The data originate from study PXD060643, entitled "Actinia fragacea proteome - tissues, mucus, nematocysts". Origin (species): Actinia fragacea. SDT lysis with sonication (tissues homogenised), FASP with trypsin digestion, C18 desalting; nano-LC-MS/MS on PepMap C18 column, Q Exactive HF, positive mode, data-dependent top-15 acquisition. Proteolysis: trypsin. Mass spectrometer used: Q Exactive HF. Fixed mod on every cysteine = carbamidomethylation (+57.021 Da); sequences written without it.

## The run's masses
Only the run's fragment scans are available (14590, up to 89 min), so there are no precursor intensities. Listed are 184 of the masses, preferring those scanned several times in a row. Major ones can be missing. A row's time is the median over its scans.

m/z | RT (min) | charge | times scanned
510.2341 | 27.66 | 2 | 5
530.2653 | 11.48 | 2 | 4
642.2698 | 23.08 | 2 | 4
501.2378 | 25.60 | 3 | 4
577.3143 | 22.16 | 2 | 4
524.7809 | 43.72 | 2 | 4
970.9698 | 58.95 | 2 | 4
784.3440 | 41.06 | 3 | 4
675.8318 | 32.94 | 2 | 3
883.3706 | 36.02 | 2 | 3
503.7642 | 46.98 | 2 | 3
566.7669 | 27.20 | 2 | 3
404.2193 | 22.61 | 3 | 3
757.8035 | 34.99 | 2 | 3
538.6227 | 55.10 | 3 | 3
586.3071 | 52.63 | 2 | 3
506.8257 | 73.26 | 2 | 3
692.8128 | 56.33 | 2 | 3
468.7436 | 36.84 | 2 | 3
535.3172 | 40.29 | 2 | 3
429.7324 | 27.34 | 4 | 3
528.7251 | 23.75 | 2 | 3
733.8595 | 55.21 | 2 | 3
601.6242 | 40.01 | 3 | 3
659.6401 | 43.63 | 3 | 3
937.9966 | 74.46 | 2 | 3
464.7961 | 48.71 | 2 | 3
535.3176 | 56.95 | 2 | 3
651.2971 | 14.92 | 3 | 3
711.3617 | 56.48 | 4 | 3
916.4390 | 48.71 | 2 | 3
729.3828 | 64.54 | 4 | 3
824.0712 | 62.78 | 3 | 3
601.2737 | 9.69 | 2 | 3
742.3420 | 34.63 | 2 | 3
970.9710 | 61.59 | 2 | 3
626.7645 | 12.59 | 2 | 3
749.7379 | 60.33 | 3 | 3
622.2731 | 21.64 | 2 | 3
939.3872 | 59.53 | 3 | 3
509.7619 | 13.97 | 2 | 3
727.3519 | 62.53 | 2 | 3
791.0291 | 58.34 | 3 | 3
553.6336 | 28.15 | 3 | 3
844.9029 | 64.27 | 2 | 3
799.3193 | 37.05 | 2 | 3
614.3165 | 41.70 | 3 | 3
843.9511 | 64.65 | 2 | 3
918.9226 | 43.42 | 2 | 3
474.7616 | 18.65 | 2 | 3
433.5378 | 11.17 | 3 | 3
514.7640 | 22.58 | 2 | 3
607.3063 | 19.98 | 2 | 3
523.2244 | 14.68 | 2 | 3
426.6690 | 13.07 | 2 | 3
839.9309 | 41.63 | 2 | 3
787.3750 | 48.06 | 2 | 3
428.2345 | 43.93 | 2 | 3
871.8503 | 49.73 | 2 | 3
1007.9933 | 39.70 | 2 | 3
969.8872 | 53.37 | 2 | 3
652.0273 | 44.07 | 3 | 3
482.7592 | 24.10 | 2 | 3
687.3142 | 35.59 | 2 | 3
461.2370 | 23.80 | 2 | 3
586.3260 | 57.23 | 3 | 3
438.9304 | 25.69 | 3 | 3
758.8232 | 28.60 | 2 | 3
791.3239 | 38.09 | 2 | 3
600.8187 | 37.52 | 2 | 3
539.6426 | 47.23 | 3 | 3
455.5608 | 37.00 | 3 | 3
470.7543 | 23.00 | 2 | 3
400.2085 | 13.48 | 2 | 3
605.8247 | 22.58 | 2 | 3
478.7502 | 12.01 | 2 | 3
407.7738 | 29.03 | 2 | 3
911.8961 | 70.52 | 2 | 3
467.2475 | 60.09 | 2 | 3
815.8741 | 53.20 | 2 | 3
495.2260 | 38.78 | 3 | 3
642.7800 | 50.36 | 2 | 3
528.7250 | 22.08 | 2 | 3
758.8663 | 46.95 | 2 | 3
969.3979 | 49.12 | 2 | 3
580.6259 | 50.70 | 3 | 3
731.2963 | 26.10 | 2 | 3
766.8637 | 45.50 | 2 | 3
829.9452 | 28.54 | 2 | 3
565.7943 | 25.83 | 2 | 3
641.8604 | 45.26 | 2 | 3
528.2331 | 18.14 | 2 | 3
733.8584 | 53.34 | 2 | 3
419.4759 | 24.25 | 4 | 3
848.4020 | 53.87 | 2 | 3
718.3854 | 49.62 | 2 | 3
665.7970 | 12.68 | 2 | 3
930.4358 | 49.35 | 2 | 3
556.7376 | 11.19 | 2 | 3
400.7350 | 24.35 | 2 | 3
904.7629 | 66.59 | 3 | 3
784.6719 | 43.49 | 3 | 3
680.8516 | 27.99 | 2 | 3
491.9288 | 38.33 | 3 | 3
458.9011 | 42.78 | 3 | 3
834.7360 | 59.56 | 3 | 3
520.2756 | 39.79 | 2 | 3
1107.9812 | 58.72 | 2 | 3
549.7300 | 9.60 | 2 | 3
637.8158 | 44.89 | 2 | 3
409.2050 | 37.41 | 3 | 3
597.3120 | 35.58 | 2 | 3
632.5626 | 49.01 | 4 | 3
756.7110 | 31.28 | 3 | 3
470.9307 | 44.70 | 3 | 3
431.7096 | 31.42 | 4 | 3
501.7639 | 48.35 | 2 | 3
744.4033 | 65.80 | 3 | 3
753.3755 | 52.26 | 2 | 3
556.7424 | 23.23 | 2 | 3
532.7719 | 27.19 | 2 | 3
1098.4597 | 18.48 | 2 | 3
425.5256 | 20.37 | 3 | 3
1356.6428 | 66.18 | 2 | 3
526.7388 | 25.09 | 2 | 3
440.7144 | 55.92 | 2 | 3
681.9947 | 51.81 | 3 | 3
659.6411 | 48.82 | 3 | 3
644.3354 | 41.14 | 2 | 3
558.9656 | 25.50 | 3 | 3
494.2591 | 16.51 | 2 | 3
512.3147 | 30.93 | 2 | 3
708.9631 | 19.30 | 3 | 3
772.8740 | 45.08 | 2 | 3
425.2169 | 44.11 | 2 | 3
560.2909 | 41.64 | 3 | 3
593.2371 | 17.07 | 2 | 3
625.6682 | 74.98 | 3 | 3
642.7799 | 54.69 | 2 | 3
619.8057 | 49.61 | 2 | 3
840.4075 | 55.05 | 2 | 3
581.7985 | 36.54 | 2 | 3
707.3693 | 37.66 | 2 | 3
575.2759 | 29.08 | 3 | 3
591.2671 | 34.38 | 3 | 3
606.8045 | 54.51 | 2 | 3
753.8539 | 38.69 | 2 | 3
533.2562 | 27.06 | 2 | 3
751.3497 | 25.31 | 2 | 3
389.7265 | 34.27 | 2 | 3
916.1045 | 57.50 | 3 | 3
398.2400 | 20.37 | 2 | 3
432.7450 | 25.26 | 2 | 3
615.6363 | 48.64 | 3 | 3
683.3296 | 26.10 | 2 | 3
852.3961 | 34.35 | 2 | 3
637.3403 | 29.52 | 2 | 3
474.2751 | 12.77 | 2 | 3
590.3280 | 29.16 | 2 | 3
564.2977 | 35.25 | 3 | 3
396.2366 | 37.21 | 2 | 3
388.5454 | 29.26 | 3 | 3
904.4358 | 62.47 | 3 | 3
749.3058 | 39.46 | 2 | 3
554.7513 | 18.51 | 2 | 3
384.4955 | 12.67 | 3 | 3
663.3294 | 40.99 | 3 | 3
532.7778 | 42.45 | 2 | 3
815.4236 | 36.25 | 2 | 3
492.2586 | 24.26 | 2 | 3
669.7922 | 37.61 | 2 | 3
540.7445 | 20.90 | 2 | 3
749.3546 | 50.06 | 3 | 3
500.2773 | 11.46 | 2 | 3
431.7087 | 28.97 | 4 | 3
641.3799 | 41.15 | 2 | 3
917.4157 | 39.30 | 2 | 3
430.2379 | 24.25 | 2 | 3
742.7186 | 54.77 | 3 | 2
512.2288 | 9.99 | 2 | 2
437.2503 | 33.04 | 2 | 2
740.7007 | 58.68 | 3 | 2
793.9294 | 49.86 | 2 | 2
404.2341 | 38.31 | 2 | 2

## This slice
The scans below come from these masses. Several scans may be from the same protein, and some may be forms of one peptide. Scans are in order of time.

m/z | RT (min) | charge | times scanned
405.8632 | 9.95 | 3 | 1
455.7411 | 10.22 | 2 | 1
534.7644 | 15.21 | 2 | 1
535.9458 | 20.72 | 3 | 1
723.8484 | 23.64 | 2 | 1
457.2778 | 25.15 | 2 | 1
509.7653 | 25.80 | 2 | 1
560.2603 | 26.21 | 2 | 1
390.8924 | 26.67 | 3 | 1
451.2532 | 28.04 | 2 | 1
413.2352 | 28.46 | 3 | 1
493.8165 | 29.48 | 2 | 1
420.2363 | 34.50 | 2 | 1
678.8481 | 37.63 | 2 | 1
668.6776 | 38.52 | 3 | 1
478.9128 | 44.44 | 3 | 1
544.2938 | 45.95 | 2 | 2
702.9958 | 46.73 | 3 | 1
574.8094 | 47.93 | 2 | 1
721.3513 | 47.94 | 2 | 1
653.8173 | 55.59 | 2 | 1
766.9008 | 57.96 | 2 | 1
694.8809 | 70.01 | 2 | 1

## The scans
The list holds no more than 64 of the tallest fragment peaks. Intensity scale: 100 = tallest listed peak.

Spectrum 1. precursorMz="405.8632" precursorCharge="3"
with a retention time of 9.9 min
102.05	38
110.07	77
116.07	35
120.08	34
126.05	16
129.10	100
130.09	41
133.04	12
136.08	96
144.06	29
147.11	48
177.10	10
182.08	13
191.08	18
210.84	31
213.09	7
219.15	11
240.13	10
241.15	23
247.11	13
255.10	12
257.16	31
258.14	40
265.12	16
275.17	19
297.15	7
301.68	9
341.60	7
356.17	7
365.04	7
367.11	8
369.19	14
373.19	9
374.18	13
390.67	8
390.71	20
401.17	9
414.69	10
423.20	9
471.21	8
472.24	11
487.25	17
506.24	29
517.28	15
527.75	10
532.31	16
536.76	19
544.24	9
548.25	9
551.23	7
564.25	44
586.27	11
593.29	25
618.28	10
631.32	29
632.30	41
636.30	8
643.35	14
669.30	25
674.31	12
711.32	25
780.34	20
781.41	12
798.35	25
Ion assignments:
147.11	y1 +K
275.17	y2 +Q
487.25	y4 +PD
643.35	y5 +R
390.71	y6(2+) +H
472.24	y7(2+) +Y
536.76	y8(2+) +E
144.06	b1 +(ac)-T
471.21	b7(2+)
129.10	y1-H2O
130.09	y1-NH3
257.16	y2-H2O
258.14	y2-NH3
527.75	y8-H2O(2+)
255.10	b2-H2O
711.32	b5-H2O
356.17	b5-H2O(2+)
116.07	a1
369.19	int RPD
506.24	int HRPD
586.27	int EYHR
102.05	immonium E
110.07	immonium H
136.08	immonium Y
Likeliest peptide: (ac)-TEYHRPDQK - secure
Protein: transketolase (LOC116305455, A0A6P8IW28, Actinia tenebrosa)

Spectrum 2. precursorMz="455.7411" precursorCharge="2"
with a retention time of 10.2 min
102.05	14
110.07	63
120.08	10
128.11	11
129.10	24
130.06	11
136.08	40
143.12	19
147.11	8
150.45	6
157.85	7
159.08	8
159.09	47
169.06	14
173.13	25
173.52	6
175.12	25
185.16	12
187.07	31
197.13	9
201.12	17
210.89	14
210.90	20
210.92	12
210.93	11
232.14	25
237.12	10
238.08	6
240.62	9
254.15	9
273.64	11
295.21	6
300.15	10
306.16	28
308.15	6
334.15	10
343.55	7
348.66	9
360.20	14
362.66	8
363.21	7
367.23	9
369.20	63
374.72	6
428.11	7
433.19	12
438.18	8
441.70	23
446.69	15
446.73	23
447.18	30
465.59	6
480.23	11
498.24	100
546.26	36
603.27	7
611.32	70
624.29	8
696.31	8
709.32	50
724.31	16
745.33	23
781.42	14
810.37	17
Ion assignments:
175.12	y1 +R
232.14	y2 +G
369.20	y3 +H
498.24	y4 +E
611.32	y5 +I
306.16	y5(2+)
781.42	y7 +GL
187.07	b2 +EG
300.15	b3 +L
480.23	y4-H2O
240.62	y4-H2O(2+)
169.06	b2-H2O
102.05	a1
159.08	a2
446.73	precursor-H2O(2+)
110.07	immonium H
Likeliest peptide: EGLIEHGR - secure
Protein: transketolase (LOC116305455, A0A6P8IW28, Actinia tenebrosa)

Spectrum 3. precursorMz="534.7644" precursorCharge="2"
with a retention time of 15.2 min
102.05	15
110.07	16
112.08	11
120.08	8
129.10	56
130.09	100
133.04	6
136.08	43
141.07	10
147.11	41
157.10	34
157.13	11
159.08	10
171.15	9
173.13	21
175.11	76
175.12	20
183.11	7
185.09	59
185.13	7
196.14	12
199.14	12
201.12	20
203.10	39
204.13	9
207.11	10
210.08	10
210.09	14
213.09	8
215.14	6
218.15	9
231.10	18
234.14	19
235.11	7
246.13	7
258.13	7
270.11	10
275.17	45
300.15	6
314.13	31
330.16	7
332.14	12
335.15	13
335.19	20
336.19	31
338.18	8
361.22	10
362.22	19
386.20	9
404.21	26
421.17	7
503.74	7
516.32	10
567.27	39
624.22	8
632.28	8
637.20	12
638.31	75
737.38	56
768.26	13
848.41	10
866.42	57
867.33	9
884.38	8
Ion assignments:
147.11	y1 +K
218.15	y2 +A
275.17	y3 +G
404.21	y4 +E
567.27	y5 +Y
638.31	y6 +A
737.38	y7 +V
866.42	y8 +E
203.10	b2 +TT
332.14	b3 +E
129.10	y1-H2O
130.09	y1-NH3
201.12	y2-NH3
386.20	y4-H2O
848.41	y8-H2O
185.09	b2-H2O
314.13	b3-H2O
175.11	a2
207.11	int AY-CO
213.09	int TE-H2O
231.10	int TE
235.11	int AY
300.15	int EVA
330.16	int TEV
421.17	int AYEG
102.05	immonium E
136.08	immonium Y
Likeliest peptide: TTEVAYEGAK - secure
Protein: Uncharacterized protein LOC116300171 (LOC116300171, A0A6P8IEV8, Actinia tenebrosa)

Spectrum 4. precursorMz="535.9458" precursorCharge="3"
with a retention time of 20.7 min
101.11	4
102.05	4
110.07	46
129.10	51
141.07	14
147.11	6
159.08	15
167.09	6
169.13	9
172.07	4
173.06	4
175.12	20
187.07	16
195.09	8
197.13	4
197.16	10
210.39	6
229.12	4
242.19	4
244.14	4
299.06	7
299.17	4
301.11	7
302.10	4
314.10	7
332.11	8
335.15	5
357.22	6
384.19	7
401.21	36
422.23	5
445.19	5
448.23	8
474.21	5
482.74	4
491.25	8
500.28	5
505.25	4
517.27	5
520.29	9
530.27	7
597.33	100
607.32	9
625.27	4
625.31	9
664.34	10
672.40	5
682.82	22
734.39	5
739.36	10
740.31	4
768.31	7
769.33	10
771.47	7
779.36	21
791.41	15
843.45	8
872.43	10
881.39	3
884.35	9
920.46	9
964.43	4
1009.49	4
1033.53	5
Ion assignments:
175.12	y1 +R
401.21	y3 +PE
500.28	y4 +V
597.33	y5 +P
299.17	y5(2+)
734.39	y6 +H
791.41	y7 +G
920.46	y8 +E
1033.53	y9 +L
517.27	y9(2+)
625.31	y11(2+) +SE
682.82	y12(2+) +D
739.36	y13(2+) +I
242.19	b2 +KI
872.43	b8
1009.49	b9 +H
505.25	b9(2+)
384.19	y3-NH3
101.11	a1
530.27	precursor-NH3(3+)
159.08	int EG-CO
167.09	int GH-CO
169.13	int PV-CO
187.07	int EG
195.09	int GH
197.13	int PV
229.12	int ID
314.10	int DSE-H2O
332.11	int DSE
445.19	int IDSE
102.05	immonium E
110.07	immonium H
Likeliest peptide: KIDSELEGHPVPER - secure
Protein: transketolase (LOC116305455, A0A6P8IW28, Actinia tenebrosa)

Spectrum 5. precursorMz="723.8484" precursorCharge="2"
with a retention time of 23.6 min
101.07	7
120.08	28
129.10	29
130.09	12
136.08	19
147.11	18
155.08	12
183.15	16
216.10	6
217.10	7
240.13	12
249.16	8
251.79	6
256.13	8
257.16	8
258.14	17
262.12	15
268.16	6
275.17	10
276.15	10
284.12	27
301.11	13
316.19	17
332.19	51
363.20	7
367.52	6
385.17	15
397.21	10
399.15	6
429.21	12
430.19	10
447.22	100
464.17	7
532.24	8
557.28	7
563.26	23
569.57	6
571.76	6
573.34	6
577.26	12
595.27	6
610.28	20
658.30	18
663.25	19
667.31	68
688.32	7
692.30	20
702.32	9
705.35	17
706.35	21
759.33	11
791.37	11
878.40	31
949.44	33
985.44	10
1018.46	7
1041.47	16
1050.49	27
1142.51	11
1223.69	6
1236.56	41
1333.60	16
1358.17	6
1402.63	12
Ion assignments:
147.11	y1 +K
276.15	y2 +E
563.26	y5 +GTE
692.30	y6 +E
791.37	y7 +V
878.40	y8 +S
949.44	y9 +A
1050.49	y10 +T
1236.56	y12 +GE
1333.60	y13 +P
667.31	y13(2+)
268.16	b3 +LPG
397.21	b4 +E
129.10	y1-H2O
130.09	y1-NH3
258.14	y2-H2O
658.30	y13-H2O(2+)
183.15	a2
284.12	int PGE
385.17	int PGET
Likeliest peptide: LPGETASVEGTEEK - secure
Protein: Ubiquitin carboxyl-terminal hydrolase (LOC116289644, A0A6P8HA51, Actinia tenebrosa)

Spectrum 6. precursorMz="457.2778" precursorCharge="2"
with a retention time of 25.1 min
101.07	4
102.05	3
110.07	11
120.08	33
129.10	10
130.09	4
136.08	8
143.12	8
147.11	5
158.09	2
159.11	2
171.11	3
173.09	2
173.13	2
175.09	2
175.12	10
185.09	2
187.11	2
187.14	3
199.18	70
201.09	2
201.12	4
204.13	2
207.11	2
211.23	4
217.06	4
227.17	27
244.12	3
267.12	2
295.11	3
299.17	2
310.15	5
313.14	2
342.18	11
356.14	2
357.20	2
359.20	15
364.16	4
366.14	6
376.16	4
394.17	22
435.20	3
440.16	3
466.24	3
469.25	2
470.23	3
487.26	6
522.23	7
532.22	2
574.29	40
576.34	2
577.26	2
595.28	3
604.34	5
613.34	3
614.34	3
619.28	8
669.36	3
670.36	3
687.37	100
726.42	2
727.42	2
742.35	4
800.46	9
Ion assignments:
175.12	y1 +R
359.20	y3 +PS
487.26	y4 +Q
574.29	y5 +S
687.37	y6 +L
800.46	y7 +I
227.17	b2 +LI
158.09	y1-NH3
342.18	y3-NH3
469.25	y4-H2O
470.23	y4-NH3
669.36	y6-H2O
199.18	a2
173.13	int LS-CO
185.09	int PS
201.12	int LS
101.07	immonium Q
Likeliest peptide: LILSQPSR - secure
Protein: Hemicentin-1-like (LOC116305919, A0A6P8IWL0, Actinia tenebrosa)

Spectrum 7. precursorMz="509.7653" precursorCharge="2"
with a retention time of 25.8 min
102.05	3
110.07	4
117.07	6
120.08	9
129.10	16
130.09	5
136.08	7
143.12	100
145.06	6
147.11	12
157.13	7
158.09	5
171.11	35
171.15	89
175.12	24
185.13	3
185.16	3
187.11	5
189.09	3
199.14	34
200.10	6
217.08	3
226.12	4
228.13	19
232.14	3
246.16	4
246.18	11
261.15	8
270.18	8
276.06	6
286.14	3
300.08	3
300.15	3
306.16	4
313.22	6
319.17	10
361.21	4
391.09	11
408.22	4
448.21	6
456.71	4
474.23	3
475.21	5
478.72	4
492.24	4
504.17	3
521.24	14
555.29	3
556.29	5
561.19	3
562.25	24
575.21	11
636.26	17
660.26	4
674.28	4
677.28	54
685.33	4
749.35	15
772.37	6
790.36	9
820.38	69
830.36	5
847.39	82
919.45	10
Ion assignments:
147.11	y1 +K
246.18	y2 +V
361.21	y3 +D
521.24	y4 +C
636.26	y5 +D
749.35	y6 +L
820.38	y7 +A
919.45	y8 +V
199.14	b2 +VV
270.18	b3 +A
129.10	y1-H2O
130.09	y1-NH3
171.15	a2
300.15	int ALD
391.09	int DCD
504.17	int LDCD
Likeliest peptide: VVALDCDVK - secure
Protein: transketolase (LOC116305455, A0A6P8IW28, Actinia tenebrosa)

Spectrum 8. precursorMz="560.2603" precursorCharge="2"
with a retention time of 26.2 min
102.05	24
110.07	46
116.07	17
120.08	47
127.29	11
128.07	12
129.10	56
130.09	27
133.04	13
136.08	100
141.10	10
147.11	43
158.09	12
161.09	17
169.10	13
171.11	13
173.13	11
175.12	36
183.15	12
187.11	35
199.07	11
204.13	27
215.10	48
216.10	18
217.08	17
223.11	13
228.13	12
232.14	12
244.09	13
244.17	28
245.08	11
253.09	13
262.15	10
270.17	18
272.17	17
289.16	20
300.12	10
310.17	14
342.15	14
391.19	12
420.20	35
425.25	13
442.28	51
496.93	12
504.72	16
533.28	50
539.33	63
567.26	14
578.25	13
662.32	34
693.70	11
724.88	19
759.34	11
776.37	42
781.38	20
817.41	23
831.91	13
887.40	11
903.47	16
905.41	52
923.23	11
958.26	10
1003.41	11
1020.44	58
Ion assignments:
175.12	y1 +R
289.16	y2 +N
420.20	y3 +M
533.28	y4 +L
662.32	y5 +E
776.37	y6 +N
905.41	y7 +E
1020.44	y8 +D
215.10	b2 +VD
158.09	y1-NH3
759.34	y6-NH3
887.40	y7-H2O
1003.41	y8-NH3
187.11	a2
102.05	immonium E
Likeliest peptide: VDENELMNR - secure
Protein: Hemicentin-1-like (LOC116305919, A0A6P8IWL0, Actinia tenebrosa)

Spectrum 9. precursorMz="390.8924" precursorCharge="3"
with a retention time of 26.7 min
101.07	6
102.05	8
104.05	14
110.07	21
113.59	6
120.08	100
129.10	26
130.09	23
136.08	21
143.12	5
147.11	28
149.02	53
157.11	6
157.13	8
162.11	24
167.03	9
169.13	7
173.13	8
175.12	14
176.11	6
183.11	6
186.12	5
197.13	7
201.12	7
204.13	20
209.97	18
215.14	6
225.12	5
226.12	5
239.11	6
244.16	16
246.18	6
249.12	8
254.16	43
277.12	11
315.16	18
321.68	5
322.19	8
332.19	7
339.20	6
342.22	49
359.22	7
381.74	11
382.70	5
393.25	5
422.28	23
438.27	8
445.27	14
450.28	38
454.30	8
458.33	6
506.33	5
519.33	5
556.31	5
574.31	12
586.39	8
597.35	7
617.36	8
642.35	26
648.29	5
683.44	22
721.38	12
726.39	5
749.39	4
Ion assignments:
147.11	y1 +K
204.13	y2 +G
332.19	y3 +Q
445.27	y4 +L
574.31	y5 +E
721.38	y6 +F
254.16	b2 +RP
176.11	b3(2+) +P
450.28	b4 +V
597.35	b5 +F
726.39	b6 +E
129.10	y1-H2O
130.09	y1-NH3
186.12	y2-H2O
315.16	y3-NH3
556.31	y5-H2O
422.28	a4
101.07	immonium Q
102.05	immonium E
120.08	immonium F
Likeliest peptide: RPPVFELQGK - secure
Protein: Adenylyl cyclase-associated protein (LOC116292297, A0A6P8HGA7, Actinia tenebrosa)

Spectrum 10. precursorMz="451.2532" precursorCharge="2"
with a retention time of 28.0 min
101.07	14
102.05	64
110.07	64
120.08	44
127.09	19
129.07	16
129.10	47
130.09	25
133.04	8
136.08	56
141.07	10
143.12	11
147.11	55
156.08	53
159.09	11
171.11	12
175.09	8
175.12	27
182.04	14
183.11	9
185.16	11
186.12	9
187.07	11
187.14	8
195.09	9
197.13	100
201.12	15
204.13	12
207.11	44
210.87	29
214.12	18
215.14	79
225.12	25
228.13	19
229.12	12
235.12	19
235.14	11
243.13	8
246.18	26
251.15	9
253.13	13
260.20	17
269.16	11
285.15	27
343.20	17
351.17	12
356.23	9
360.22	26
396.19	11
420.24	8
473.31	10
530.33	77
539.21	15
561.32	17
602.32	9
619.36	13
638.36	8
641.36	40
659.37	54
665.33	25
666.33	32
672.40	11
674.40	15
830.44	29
Ion assignments:
147.11	y1 +K
246.18	y2 +V
360.22	y3 +N
473.31	y4 +L
530.33	y5 +G
659.37	y6 +E
243.13	b2 +EL
129.10	y1-H2O
130.09	y1-NH3
343.20	y3-NH3
641.36	y6-H2O
225.12	b2-H2O
102.05	a1
215.14	a2
285.15	int GLN
Likeliest peptide: ELEGLNVK - probable
Protein: Ran-specific GTPase-activating protein-like (LOC116296877, A0A6P8HZZ7, Actinia tenebrosa)

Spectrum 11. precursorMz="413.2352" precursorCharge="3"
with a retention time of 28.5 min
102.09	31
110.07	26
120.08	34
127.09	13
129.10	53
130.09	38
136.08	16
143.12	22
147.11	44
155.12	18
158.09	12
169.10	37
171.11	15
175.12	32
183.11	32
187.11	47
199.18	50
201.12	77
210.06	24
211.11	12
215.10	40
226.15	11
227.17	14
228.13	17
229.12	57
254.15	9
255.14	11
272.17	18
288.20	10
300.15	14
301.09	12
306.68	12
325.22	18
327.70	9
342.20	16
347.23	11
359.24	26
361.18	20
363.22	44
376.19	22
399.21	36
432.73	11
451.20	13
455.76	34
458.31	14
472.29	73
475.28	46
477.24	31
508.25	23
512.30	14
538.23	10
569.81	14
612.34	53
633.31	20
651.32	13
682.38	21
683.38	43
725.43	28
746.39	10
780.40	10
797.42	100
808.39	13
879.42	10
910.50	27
Ion assignments:
147.11	y1 +K
347.23	y3 +SI
475.28	y5 +GA
612.34	y6 +H
306.68	y6(2+)
683.38	y7 +A
797.42	y8 +N
399.21	y8(2+)
910.50	y9 +I
455.76	y9(2+)
512.30	y10(2+) +L
569.81	y11(2+) +D
215.10	b2 +VD
129.10	y1-H2O
130.09	y1-NH3
201.12	y4-NH3(2+)
780.40	y8-NH3
187.11	a2
199.18	int LI-CO
227.17	int LI
228.13	int IN
229.12	int DL
342.20	int DLI
110.07	immonium H
Likeliest peptide: VDLINAHGASIK - secure
Protein: Hemicentin-1-like (LOC116305919, A0A6P8IWL0, Actinia tenebrosa)

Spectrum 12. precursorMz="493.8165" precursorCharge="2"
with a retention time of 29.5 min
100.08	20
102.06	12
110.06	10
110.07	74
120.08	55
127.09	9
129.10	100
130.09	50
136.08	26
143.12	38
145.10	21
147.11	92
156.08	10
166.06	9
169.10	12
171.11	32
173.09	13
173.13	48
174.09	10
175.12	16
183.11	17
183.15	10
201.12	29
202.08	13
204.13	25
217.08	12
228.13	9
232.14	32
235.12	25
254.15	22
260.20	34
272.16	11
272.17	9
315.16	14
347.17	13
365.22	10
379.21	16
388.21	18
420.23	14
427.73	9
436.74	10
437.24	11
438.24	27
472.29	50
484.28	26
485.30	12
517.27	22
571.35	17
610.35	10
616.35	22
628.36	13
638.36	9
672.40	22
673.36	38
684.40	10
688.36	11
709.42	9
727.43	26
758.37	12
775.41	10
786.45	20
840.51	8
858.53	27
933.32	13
Ion assignments:
147.11	y1 +K
260.20	y2 +I
858.53	y8
628.36	b6
727.43	b7 +V
840.51	b8 +I
129.10	y1-H2O
130.09	y1-NH3
169.10	b2-NH3
610.35	b6-H2O
709.42	b7-H2O
485.30	precursor-NH3(2+)
Likeliest peptide: KGDILTVIK - secure
Protein: Crk-like protein isoform X1 (LOC116308624, A0A6P8J5J2, Actinia tenebrosa)

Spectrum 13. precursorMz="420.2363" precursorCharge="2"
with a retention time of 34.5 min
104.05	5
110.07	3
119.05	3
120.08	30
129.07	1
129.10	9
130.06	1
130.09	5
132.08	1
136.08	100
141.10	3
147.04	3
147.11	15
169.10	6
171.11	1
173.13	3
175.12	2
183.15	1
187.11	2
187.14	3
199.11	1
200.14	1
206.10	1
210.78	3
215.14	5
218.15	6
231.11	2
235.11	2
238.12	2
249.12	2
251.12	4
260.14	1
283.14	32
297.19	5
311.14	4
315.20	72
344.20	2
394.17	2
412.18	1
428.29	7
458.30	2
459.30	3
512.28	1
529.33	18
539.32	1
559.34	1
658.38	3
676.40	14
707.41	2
Ion assignments:
147.11	y1 +K
218.15	y2 +A
315.20	y3 +P
428.29	y4 +L
529.33	y5 +T
676.40	y6 +F
311.14	b2 +YF
412.18	b3 +T
129.10	y1-H2O
130.09	y1-NH3
200.14	y2-H2O
297.19	y3-H2O
658.38	y6-H2O
394.17	b3-H2O
283.14	a2
141.10	int PA-CO
169.10	int PA
187.14	int TL-CO
215.14	int TL
231.11	int FT-H2O
249.12	int FT
120.08	immonium F
136.08	immonium Y
Likeliest peptide: YFTLPAK - secure
Protein: Uncharacterized protein LOC116287609 (LOC116287609, A0A6P8HCB1, Actinia tenebrosa)

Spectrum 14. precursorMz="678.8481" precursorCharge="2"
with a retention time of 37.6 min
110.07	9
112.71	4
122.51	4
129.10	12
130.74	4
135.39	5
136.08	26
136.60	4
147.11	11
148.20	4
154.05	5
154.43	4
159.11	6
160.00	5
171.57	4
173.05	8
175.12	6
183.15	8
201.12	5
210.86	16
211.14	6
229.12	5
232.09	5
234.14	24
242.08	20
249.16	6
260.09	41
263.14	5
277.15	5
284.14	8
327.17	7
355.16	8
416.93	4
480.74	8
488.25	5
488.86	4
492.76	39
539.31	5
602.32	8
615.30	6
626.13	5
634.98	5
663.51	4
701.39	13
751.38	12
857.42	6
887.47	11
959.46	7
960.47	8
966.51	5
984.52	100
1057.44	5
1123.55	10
Ion assignments:
147.11	y1 +K
234.14	y2 +S
602.32	y5 +RPD
701.39	y6 +V
887.47	y7 +W
984.52	y8 +P
492.76	y8(2+)
173.05	b2 +DG
260.09	b3 +S
1123.55	b10
129.10	y1-H2O
966.51	y8-H2O
242.08	b3-H2O
355.16	b4-H2O
232.09	a3
183.15	int LP-CO
201.12	int SL
211.14	int LP
284.14	int PW
539.31	int PWVR
751.38	int PWVRPD
Likeliest peptide: DGSLPWVRPDSK - secure
Protein: S-adenosylmethionine synthase (LOC116303935, A0A6P8IT12, Actinia tenebrosa)

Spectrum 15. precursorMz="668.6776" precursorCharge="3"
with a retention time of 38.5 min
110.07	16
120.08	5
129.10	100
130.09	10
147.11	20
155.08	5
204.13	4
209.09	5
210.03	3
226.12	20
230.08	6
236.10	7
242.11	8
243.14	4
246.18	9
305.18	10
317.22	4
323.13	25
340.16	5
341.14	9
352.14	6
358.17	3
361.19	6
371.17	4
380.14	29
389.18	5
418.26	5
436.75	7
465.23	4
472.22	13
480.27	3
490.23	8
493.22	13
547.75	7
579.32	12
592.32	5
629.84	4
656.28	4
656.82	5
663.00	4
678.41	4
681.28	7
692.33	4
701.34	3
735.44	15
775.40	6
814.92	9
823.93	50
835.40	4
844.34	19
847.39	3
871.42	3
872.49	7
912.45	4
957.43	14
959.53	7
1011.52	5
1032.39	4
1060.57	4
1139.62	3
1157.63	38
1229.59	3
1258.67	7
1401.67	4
Ion assignments:
147.11	y1 +K
246.18	y2 +V
317.22	y3 +A
418.26	y4 +T
678.41	y6 +FL
735.44	y7 +G
872.49	y8 +H
436.75	y8(2+)
959.53	y9 +S
480.27	y9(2+)
1060.57	y10 +T
1157.63	y11 +P
579.32	y11(2+)
1258.67	y12 +T
629.84	y12(2+)
775.40	y15(2+) +GSF
823.93	y16(2+) +P
592.32	y17(3+) +K
230.08	b2 +DN
358.17	b3 +K
847.39	b8
129.10	y1-H2O
130.09	y1-NH3
1139.62	y11-H2O
814.92	y16-H2O(2+)
340.16	b3-H2O
341.14	b3-NH3
835.40	b16-H2O(2+)
663.00	precursor-NH3(3+)
155.08	int PG
242.11	int PGS
243.14	int NK
389.18	int PGSF
490.23	int PGSFT
110.07	immonium H
120.08	immonium F
Likeliest peptide: DNKPGSFTPTSHGFLTAVK - secure
Protein: Uncharacterized protein LOC116294986 (LOC116294986, A0A6P8HTI4, Actinia tenebrosa)

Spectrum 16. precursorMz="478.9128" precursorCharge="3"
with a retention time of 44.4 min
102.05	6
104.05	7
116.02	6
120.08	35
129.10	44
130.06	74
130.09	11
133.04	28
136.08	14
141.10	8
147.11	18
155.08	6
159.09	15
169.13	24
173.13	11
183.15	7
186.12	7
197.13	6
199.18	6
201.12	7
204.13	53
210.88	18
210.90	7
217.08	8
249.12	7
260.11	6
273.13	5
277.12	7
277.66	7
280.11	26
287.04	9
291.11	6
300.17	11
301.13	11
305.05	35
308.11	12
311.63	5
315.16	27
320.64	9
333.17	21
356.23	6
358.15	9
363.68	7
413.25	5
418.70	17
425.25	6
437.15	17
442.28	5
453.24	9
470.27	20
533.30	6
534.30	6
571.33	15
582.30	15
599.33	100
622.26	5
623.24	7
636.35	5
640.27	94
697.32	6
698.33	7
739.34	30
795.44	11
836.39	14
Ion assignments:
147.11	y1 +K
204.13	y2 +G
333.17	y3 +E
640.27	y5 +CF
320.64	y5(2+)
739.34	y6 +V
836.39	y7 +P
418.70	y7(2+)
356.23	b3 +KLN
599.33	b5 +WG
300.17	b5(2+)
795.44	b7 +PV
129.10	y1-H2O
130.09	y1-NH3
186.12	y2-H2O
315.16	y3-H2O
622.26	y5-H2O
623.24	y5-NH3
311.63	y5-H2O(2+)
582.30	b5-NH3
571.33	a5
155.08	int GP
169.13	int PV-CO
197.13	int PV
249.12	int FE-CO
260.11	int VC
273.13	int NW-CO
277.12	int FE
280.11	int CF-CO
301.13	int NW
308.11	int CF
358.15	int NWG
437.15	int CFE
102.05	immonium E
120.08	immonium F
133.04	immonium C(cam)
159.09	immonium W
Likeliest peptide: KLNWGPVCFEGK - secure
Protein: Uncharacterized protein LOC116302086 (LOC116302086, A0A6P8IJR2, Actinia tenebrosa)

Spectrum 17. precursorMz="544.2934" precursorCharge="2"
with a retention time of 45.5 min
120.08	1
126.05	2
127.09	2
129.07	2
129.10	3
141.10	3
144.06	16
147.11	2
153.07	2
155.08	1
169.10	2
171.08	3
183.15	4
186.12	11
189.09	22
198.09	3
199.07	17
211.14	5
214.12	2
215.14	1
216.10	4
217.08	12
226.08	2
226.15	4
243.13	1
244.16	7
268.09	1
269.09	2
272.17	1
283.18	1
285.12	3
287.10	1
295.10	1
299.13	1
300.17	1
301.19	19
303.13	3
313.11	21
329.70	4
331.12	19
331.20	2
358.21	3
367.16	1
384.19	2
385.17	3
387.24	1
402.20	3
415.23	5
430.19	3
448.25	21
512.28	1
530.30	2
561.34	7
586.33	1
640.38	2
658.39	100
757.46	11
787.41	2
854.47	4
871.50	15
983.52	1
Ion assignments:
147.11	y1 +K
658.39	y5
329.70	y5(2+)
757.46	y6 +V
871.50	y7 +N
217.08	b2 +SE
331.12	b3 +N
430.19	b4 +V
129.10	y1-H2O
854.47	y7-NH3
983.52	y8-NH3
199.07	b2-H2O
313.11	b3-H2O
189.09	a2
303.13	a3
402.20	a4
186.12	int NV-CO
214.12	int NV
Likeliest peptide: SENVNLRQK - probable
Protein: Uncharacterized protein LOC116289639 (LOC116289639, A0A6P8HA47, Actinia tenebrosa)

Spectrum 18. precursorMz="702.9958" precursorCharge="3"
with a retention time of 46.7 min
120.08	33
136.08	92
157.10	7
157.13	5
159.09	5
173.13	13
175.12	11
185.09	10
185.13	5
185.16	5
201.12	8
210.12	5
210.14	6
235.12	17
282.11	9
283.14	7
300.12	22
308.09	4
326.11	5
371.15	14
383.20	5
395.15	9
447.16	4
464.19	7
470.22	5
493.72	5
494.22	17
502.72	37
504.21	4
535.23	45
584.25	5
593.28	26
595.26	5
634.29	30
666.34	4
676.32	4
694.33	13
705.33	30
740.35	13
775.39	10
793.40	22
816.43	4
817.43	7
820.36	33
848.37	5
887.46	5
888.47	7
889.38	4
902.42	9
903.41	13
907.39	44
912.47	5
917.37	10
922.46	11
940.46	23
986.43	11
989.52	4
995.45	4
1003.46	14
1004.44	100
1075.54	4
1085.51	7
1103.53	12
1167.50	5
Ion assignments:
175.12	y1 +R
464.19	y3 +CE
535.23	y4 +A
634.29	y5 +V
705.33	y6 +A
820.36	y7 +D
907.39	y8 +S
1004.44	y9 +P
502.72	y9(2+)
1167.50	y10 +Y
584.25	y10(2+)
201.12	b2 +SI
595.26	b5 +PHC
694.33	b6 +V
793.40	b7 +V
940.46	b8 +F
1103.53	b9 +Y
902.42	b16(2+)
447.16	y3-NH3
889.38	y8-H2O
986.43	y9-H2O
493.72	y9-H2O(2+)
494.22	y9-NH3(2+)
676.32	b6-H2O
775.39	b7-H2O
922.46	b8-H2O
1085.51	b9-H2O
173.13	a2
666.34	a6
912.47	a8
1075.54	a9
157.10	int PS-CO
185.09	int PS
235.12	int PH
282.11	int PSD-H2O
300.12	int PSD
371.15	int PSDA
395.15	int PHC
470.22	int PSDAV
593.28	int PHCVV
740.35	int PHCVVF
120.08	immonium F
136.08	immonium Y
Likeliest peptide: SIPHCVVFYPSDAVACER - secure
Protein: transketolase (LOC116305455, A0A6P8IW28, Actinia tenebrosa)

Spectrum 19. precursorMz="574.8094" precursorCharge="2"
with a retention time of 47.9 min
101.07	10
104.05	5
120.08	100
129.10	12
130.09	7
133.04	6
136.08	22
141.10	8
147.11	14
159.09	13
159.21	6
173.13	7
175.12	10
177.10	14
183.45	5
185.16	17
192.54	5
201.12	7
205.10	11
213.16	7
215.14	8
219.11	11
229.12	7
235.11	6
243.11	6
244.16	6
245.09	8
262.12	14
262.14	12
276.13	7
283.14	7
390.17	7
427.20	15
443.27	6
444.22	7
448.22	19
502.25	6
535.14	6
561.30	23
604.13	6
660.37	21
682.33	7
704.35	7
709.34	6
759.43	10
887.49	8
Ion assignments:
147.11	y1 +K
262.14	y2 +D
448.22	y3 +W
561.30	y4 +L
660.37	y5 +V
759.43	y6 +V
262.12	b2 +FN
390.17	b3 +Q
129.10	y1-H2O
130.09	y1-NH3
245.09	b2-NH3
185.16	int VL-CO
213.16	int VL
243.11	int NQ
101.07	immonium Q
120.08	immonium F
159.09	immonium W
Likeliest peptide: FNQVVLWDK - secure
Protein: Signal peptidase complex subunit 3 (LOC116291517, A0A6P8HHV1, Actinia tenebrosa)

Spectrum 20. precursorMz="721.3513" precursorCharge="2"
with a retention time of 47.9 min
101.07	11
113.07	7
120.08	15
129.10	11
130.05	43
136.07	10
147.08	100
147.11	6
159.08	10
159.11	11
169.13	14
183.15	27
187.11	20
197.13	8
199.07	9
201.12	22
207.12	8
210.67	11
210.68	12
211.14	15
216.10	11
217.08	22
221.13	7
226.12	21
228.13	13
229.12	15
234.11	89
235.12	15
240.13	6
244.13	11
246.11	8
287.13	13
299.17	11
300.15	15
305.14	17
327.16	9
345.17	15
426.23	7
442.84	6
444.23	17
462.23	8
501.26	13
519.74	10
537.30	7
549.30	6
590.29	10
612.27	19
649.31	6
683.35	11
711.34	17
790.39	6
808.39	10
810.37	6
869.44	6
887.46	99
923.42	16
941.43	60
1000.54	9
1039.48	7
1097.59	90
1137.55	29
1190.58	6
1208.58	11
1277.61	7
Ion assignments:
147.08	y1 +Q
234.11	y2 +S
305.14	y3 +A
501.26	y5 +PV
229.12	b2 +DL
711.34	b6
941.43	b8 +TE
519.74	b9(2+) +P
1137.55	b10 +V
1208.58	b11 +A
130.05	y1-NH3
216.10	y2-H2O
217.08	y2-NH3
287.13	y3-H2O
923.42	b8-H2O
1190.58	b11-H2O
1277.61	b12-H2O
201.12	a2
683.35	a6
159.08	int AS
169.13	int PV-CO
197.13	int PV
207.12	int PH-CO
235.12	int PH
612.27	int PHFTE
101.07	immonium Q
120.08	immonium F
Likeliest peptide: DLTPHFTEPVASQ - secure
Protein: Xaa-Pro dipeptidase (LOC116293104, A0A6P8HKP6, Actinia tenebrosa)

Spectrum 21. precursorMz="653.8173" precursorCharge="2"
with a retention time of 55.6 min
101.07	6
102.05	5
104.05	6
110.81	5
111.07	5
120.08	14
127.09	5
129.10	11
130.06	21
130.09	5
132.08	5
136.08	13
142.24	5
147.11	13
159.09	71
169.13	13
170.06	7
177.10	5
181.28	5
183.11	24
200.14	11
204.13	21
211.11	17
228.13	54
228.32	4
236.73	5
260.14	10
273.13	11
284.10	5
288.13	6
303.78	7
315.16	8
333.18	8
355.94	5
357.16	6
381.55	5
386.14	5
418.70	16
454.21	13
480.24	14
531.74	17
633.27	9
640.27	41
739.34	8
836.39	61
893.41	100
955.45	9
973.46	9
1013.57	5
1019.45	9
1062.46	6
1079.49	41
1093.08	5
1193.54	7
Relative to scan 16, this peptide measures about 128.10 Da lighter. The peaks in common include that scan's y1, y2, y3, y5, y6, y7 and y7(2+). Moved by the same mass: that scan's b3 to 228.13 (b2 here).
Ion assignments:
147.11	y1 +K
204.13	y2 +G
333.18	y3 +E
480.24	y4 +F
640.27	y5 +C
739.34	y6 +V
836.39	y7 +P
418.70	y7(2+)
893.41	y8 +G
1079.49	y9 +W
1193.54	y10 +N
228.13	b2 +LN
129.10	y1-H2O
130.09	y1-NH3
315.16	y3-H2O
1062.46	y9-NH3
531.74	y9-NH3(2+)
211.11	b2-NH3
454.21	b4-NH3
200.14	a2
357.16	int PVC
633.27	int PVCFE
102.05	immonium E
120.08	immonium F
159.09	immonium W
Likeliest peptide: LNWGPVCFEGK - secure
Protein: Uncharacterized protein LOC116302086 (LOC116302086, A0A6P8IJR2, Actinia tenebrosa)

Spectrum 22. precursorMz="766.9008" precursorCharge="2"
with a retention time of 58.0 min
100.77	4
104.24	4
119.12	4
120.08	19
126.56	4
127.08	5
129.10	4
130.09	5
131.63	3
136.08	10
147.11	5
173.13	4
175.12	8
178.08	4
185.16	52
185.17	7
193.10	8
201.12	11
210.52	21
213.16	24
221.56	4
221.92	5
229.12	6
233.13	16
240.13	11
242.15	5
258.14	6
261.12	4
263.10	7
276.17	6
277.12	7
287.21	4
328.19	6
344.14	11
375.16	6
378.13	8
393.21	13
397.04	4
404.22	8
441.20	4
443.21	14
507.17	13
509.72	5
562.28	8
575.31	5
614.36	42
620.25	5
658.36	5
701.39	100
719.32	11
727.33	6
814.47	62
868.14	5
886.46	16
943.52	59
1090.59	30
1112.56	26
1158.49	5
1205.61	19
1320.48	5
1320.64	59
Ion assignments:
175.12	y1 +R
276.17	y2 +T
404.22	y3 +Q
614.36	y5 +PI
701.39	y6 +S
814.47	y7 +I
943.52	y8 +E
1090.59	y9 +F
1205.61	y10 +D
1320.64	y11 +D
213.16	b2 +VL
328.19	b3 +D
443.21	b4 +D
719.32	b6 +FE
185.16	a2
173.13	int IS-CO
201.12	int IS
229.12	int LD
242.15	int IQ
263.10	int DF
277.12	int FE
344.14	int LDD
378.13	int DDF
507.17	int DDFE
120.08	immonium F
Likeliest peptide: VLDDFEISPIQTR - secure
Protein: Uncharacterized protein LOC116287609 (LOC116287609, A0A6P8HCB1, Actinia tenebrosa)

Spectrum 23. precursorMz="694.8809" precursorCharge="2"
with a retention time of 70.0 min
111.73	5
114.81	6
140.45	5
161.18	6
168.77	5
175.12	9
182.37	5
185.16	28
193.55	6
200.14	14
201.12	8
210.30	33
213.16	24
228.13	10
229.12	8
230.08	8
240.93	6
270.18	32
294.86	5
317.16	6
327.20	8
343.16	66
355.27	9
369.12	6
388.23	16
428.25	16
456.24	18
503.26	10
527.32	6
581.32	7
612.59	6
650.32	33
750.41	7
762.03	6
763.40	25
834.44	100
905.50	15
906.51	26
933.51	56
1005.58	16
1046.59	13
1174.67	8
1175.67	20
Ion assignments: -
Likeliest peptide: unidentified

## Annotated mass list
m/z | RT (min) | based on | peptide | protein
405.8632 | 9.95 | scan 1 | (ac)-TEYHRPDQK | transketolase (A0A6P8IW28)
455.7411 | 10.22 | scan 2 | EGLIEHGR | transketolase (A0A6P8IW28)
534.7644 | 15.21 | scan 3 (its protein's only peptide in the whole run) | TTEVAYEGAK | Uncharacterized protein LOC116300171 (A0A6P8IEV8) (rests on one peptide)
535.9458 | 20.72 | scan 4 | KIDSELEGHPVPER | transketolase (A0A6P8IW28)
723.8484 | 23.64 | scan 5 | LPGETASVEGTEEK | Ubiquitin carboxyl-terminal hydrolase (A0A6P8HA51)
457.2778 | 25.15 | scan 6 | LILSQPSR | Hemicentin-1-like (A0A6P8IWL0)
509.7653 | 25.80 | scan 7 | VVALDCDVK | transketolase (A0A6P8IW28)
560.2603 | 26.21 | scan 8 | VDENELMNR | Hemicentin-1-like (A0A6P8IWL0)
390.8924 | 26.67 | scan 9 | RPPVFELQGK | Adenylyl cyclase-associated protein (A0A6P8HGA7)
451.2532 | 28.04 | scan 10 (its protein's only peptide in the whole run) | ELEGLNVK | Ran-specific GTPase-activating protein-like (A0A6P8HZZ7) (rests on one peptide)
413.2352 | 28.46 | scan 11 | VDLINAHGASIK | Hemicentin-1-like (A0A6P8IWL0)
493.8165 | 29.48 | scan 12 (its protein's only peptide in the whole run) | KGDILTVIK | Crk-like protein isoform X1 (A0A6P8J5J2) (rests on one peptide)
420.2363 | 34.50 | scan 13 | YFTLPAK | Uncharacterized protein LOC116287609 (A0A6P8HCB1)
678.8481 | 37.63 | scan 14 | DGSLPWVRPDSK | S-adenosylmethionine synthase (A0A6P8IT12)
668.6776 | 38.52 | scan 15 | DNKPGSFTPTSHGFLTAVK | Uncharacterized protein LOC116294986 (A0A6P8HTI4)
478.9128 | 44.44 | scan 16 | KLNWGPVCFEGK | Uncharacterized protein LOC116302086 (A0A6P8IJR2)
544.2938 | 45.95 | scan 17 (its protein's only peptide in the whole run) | SENVNLRQK | Uncharacterized protein LOC116289639 (A0A6P8HA47) (rests on one peptide)
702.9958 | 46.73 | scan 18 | SIPHCVVFYPSDAVACER | transketolase (A0A6P8IW28)
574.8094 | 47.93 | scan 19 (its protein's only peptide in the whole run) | FNQVVLWDK | Signal peptidase complex subunit 3 (A0A6P8HHV1) (rests on one peptide)
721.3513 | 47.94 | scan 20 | DLTPHFTEPVASQ | Xaa-Pro dipeptidase (A0A6P8HKP6)
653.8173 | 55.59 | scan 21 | LNWGPVCFEGK | Uncharacterized protein LOC116302086 (A0A6P8IJR2)
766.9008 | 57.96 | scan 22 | VLDDFEISPIQTR | Uncharacterized protein LOC116287609 (A0A6P8HCB1)
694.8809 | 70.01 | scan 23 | unknown | -

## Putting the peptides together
- Scans 1, 2, 4, 7 and 18: 5 peptides of transketolase (LOC116305455, A0A6P8IW28, Actinia tenebrosa). These scans cover residues 2-10, 102-115, 339-347, 443-460 and 547-554 of its 625 residues.
- Scans 6, 8 and 11: 3 peptides of Hemicentin-1-like (LOC116305919, A0A6P8IWL0, Actinia tenebrosa). These scans cover residues 438-446, 830-837 and 845-856 of its 1004 residues.
- Scans 13 and 22: 2 peptides of Uncharacterized protein LOC116287609 (LOC116287609, A0A6P8HCB1, Actinia tenebrosa). These scans cover residues 369-381 and 553-559 of its 687 residues.
- Scans 16 and 21: 2 peptides of Uncharacterized protein LOC116302086 (LOC116302086, A0A6P8IJR2, Actinia tenebrosa). These scans cover residues 32-43 of its 186 residues.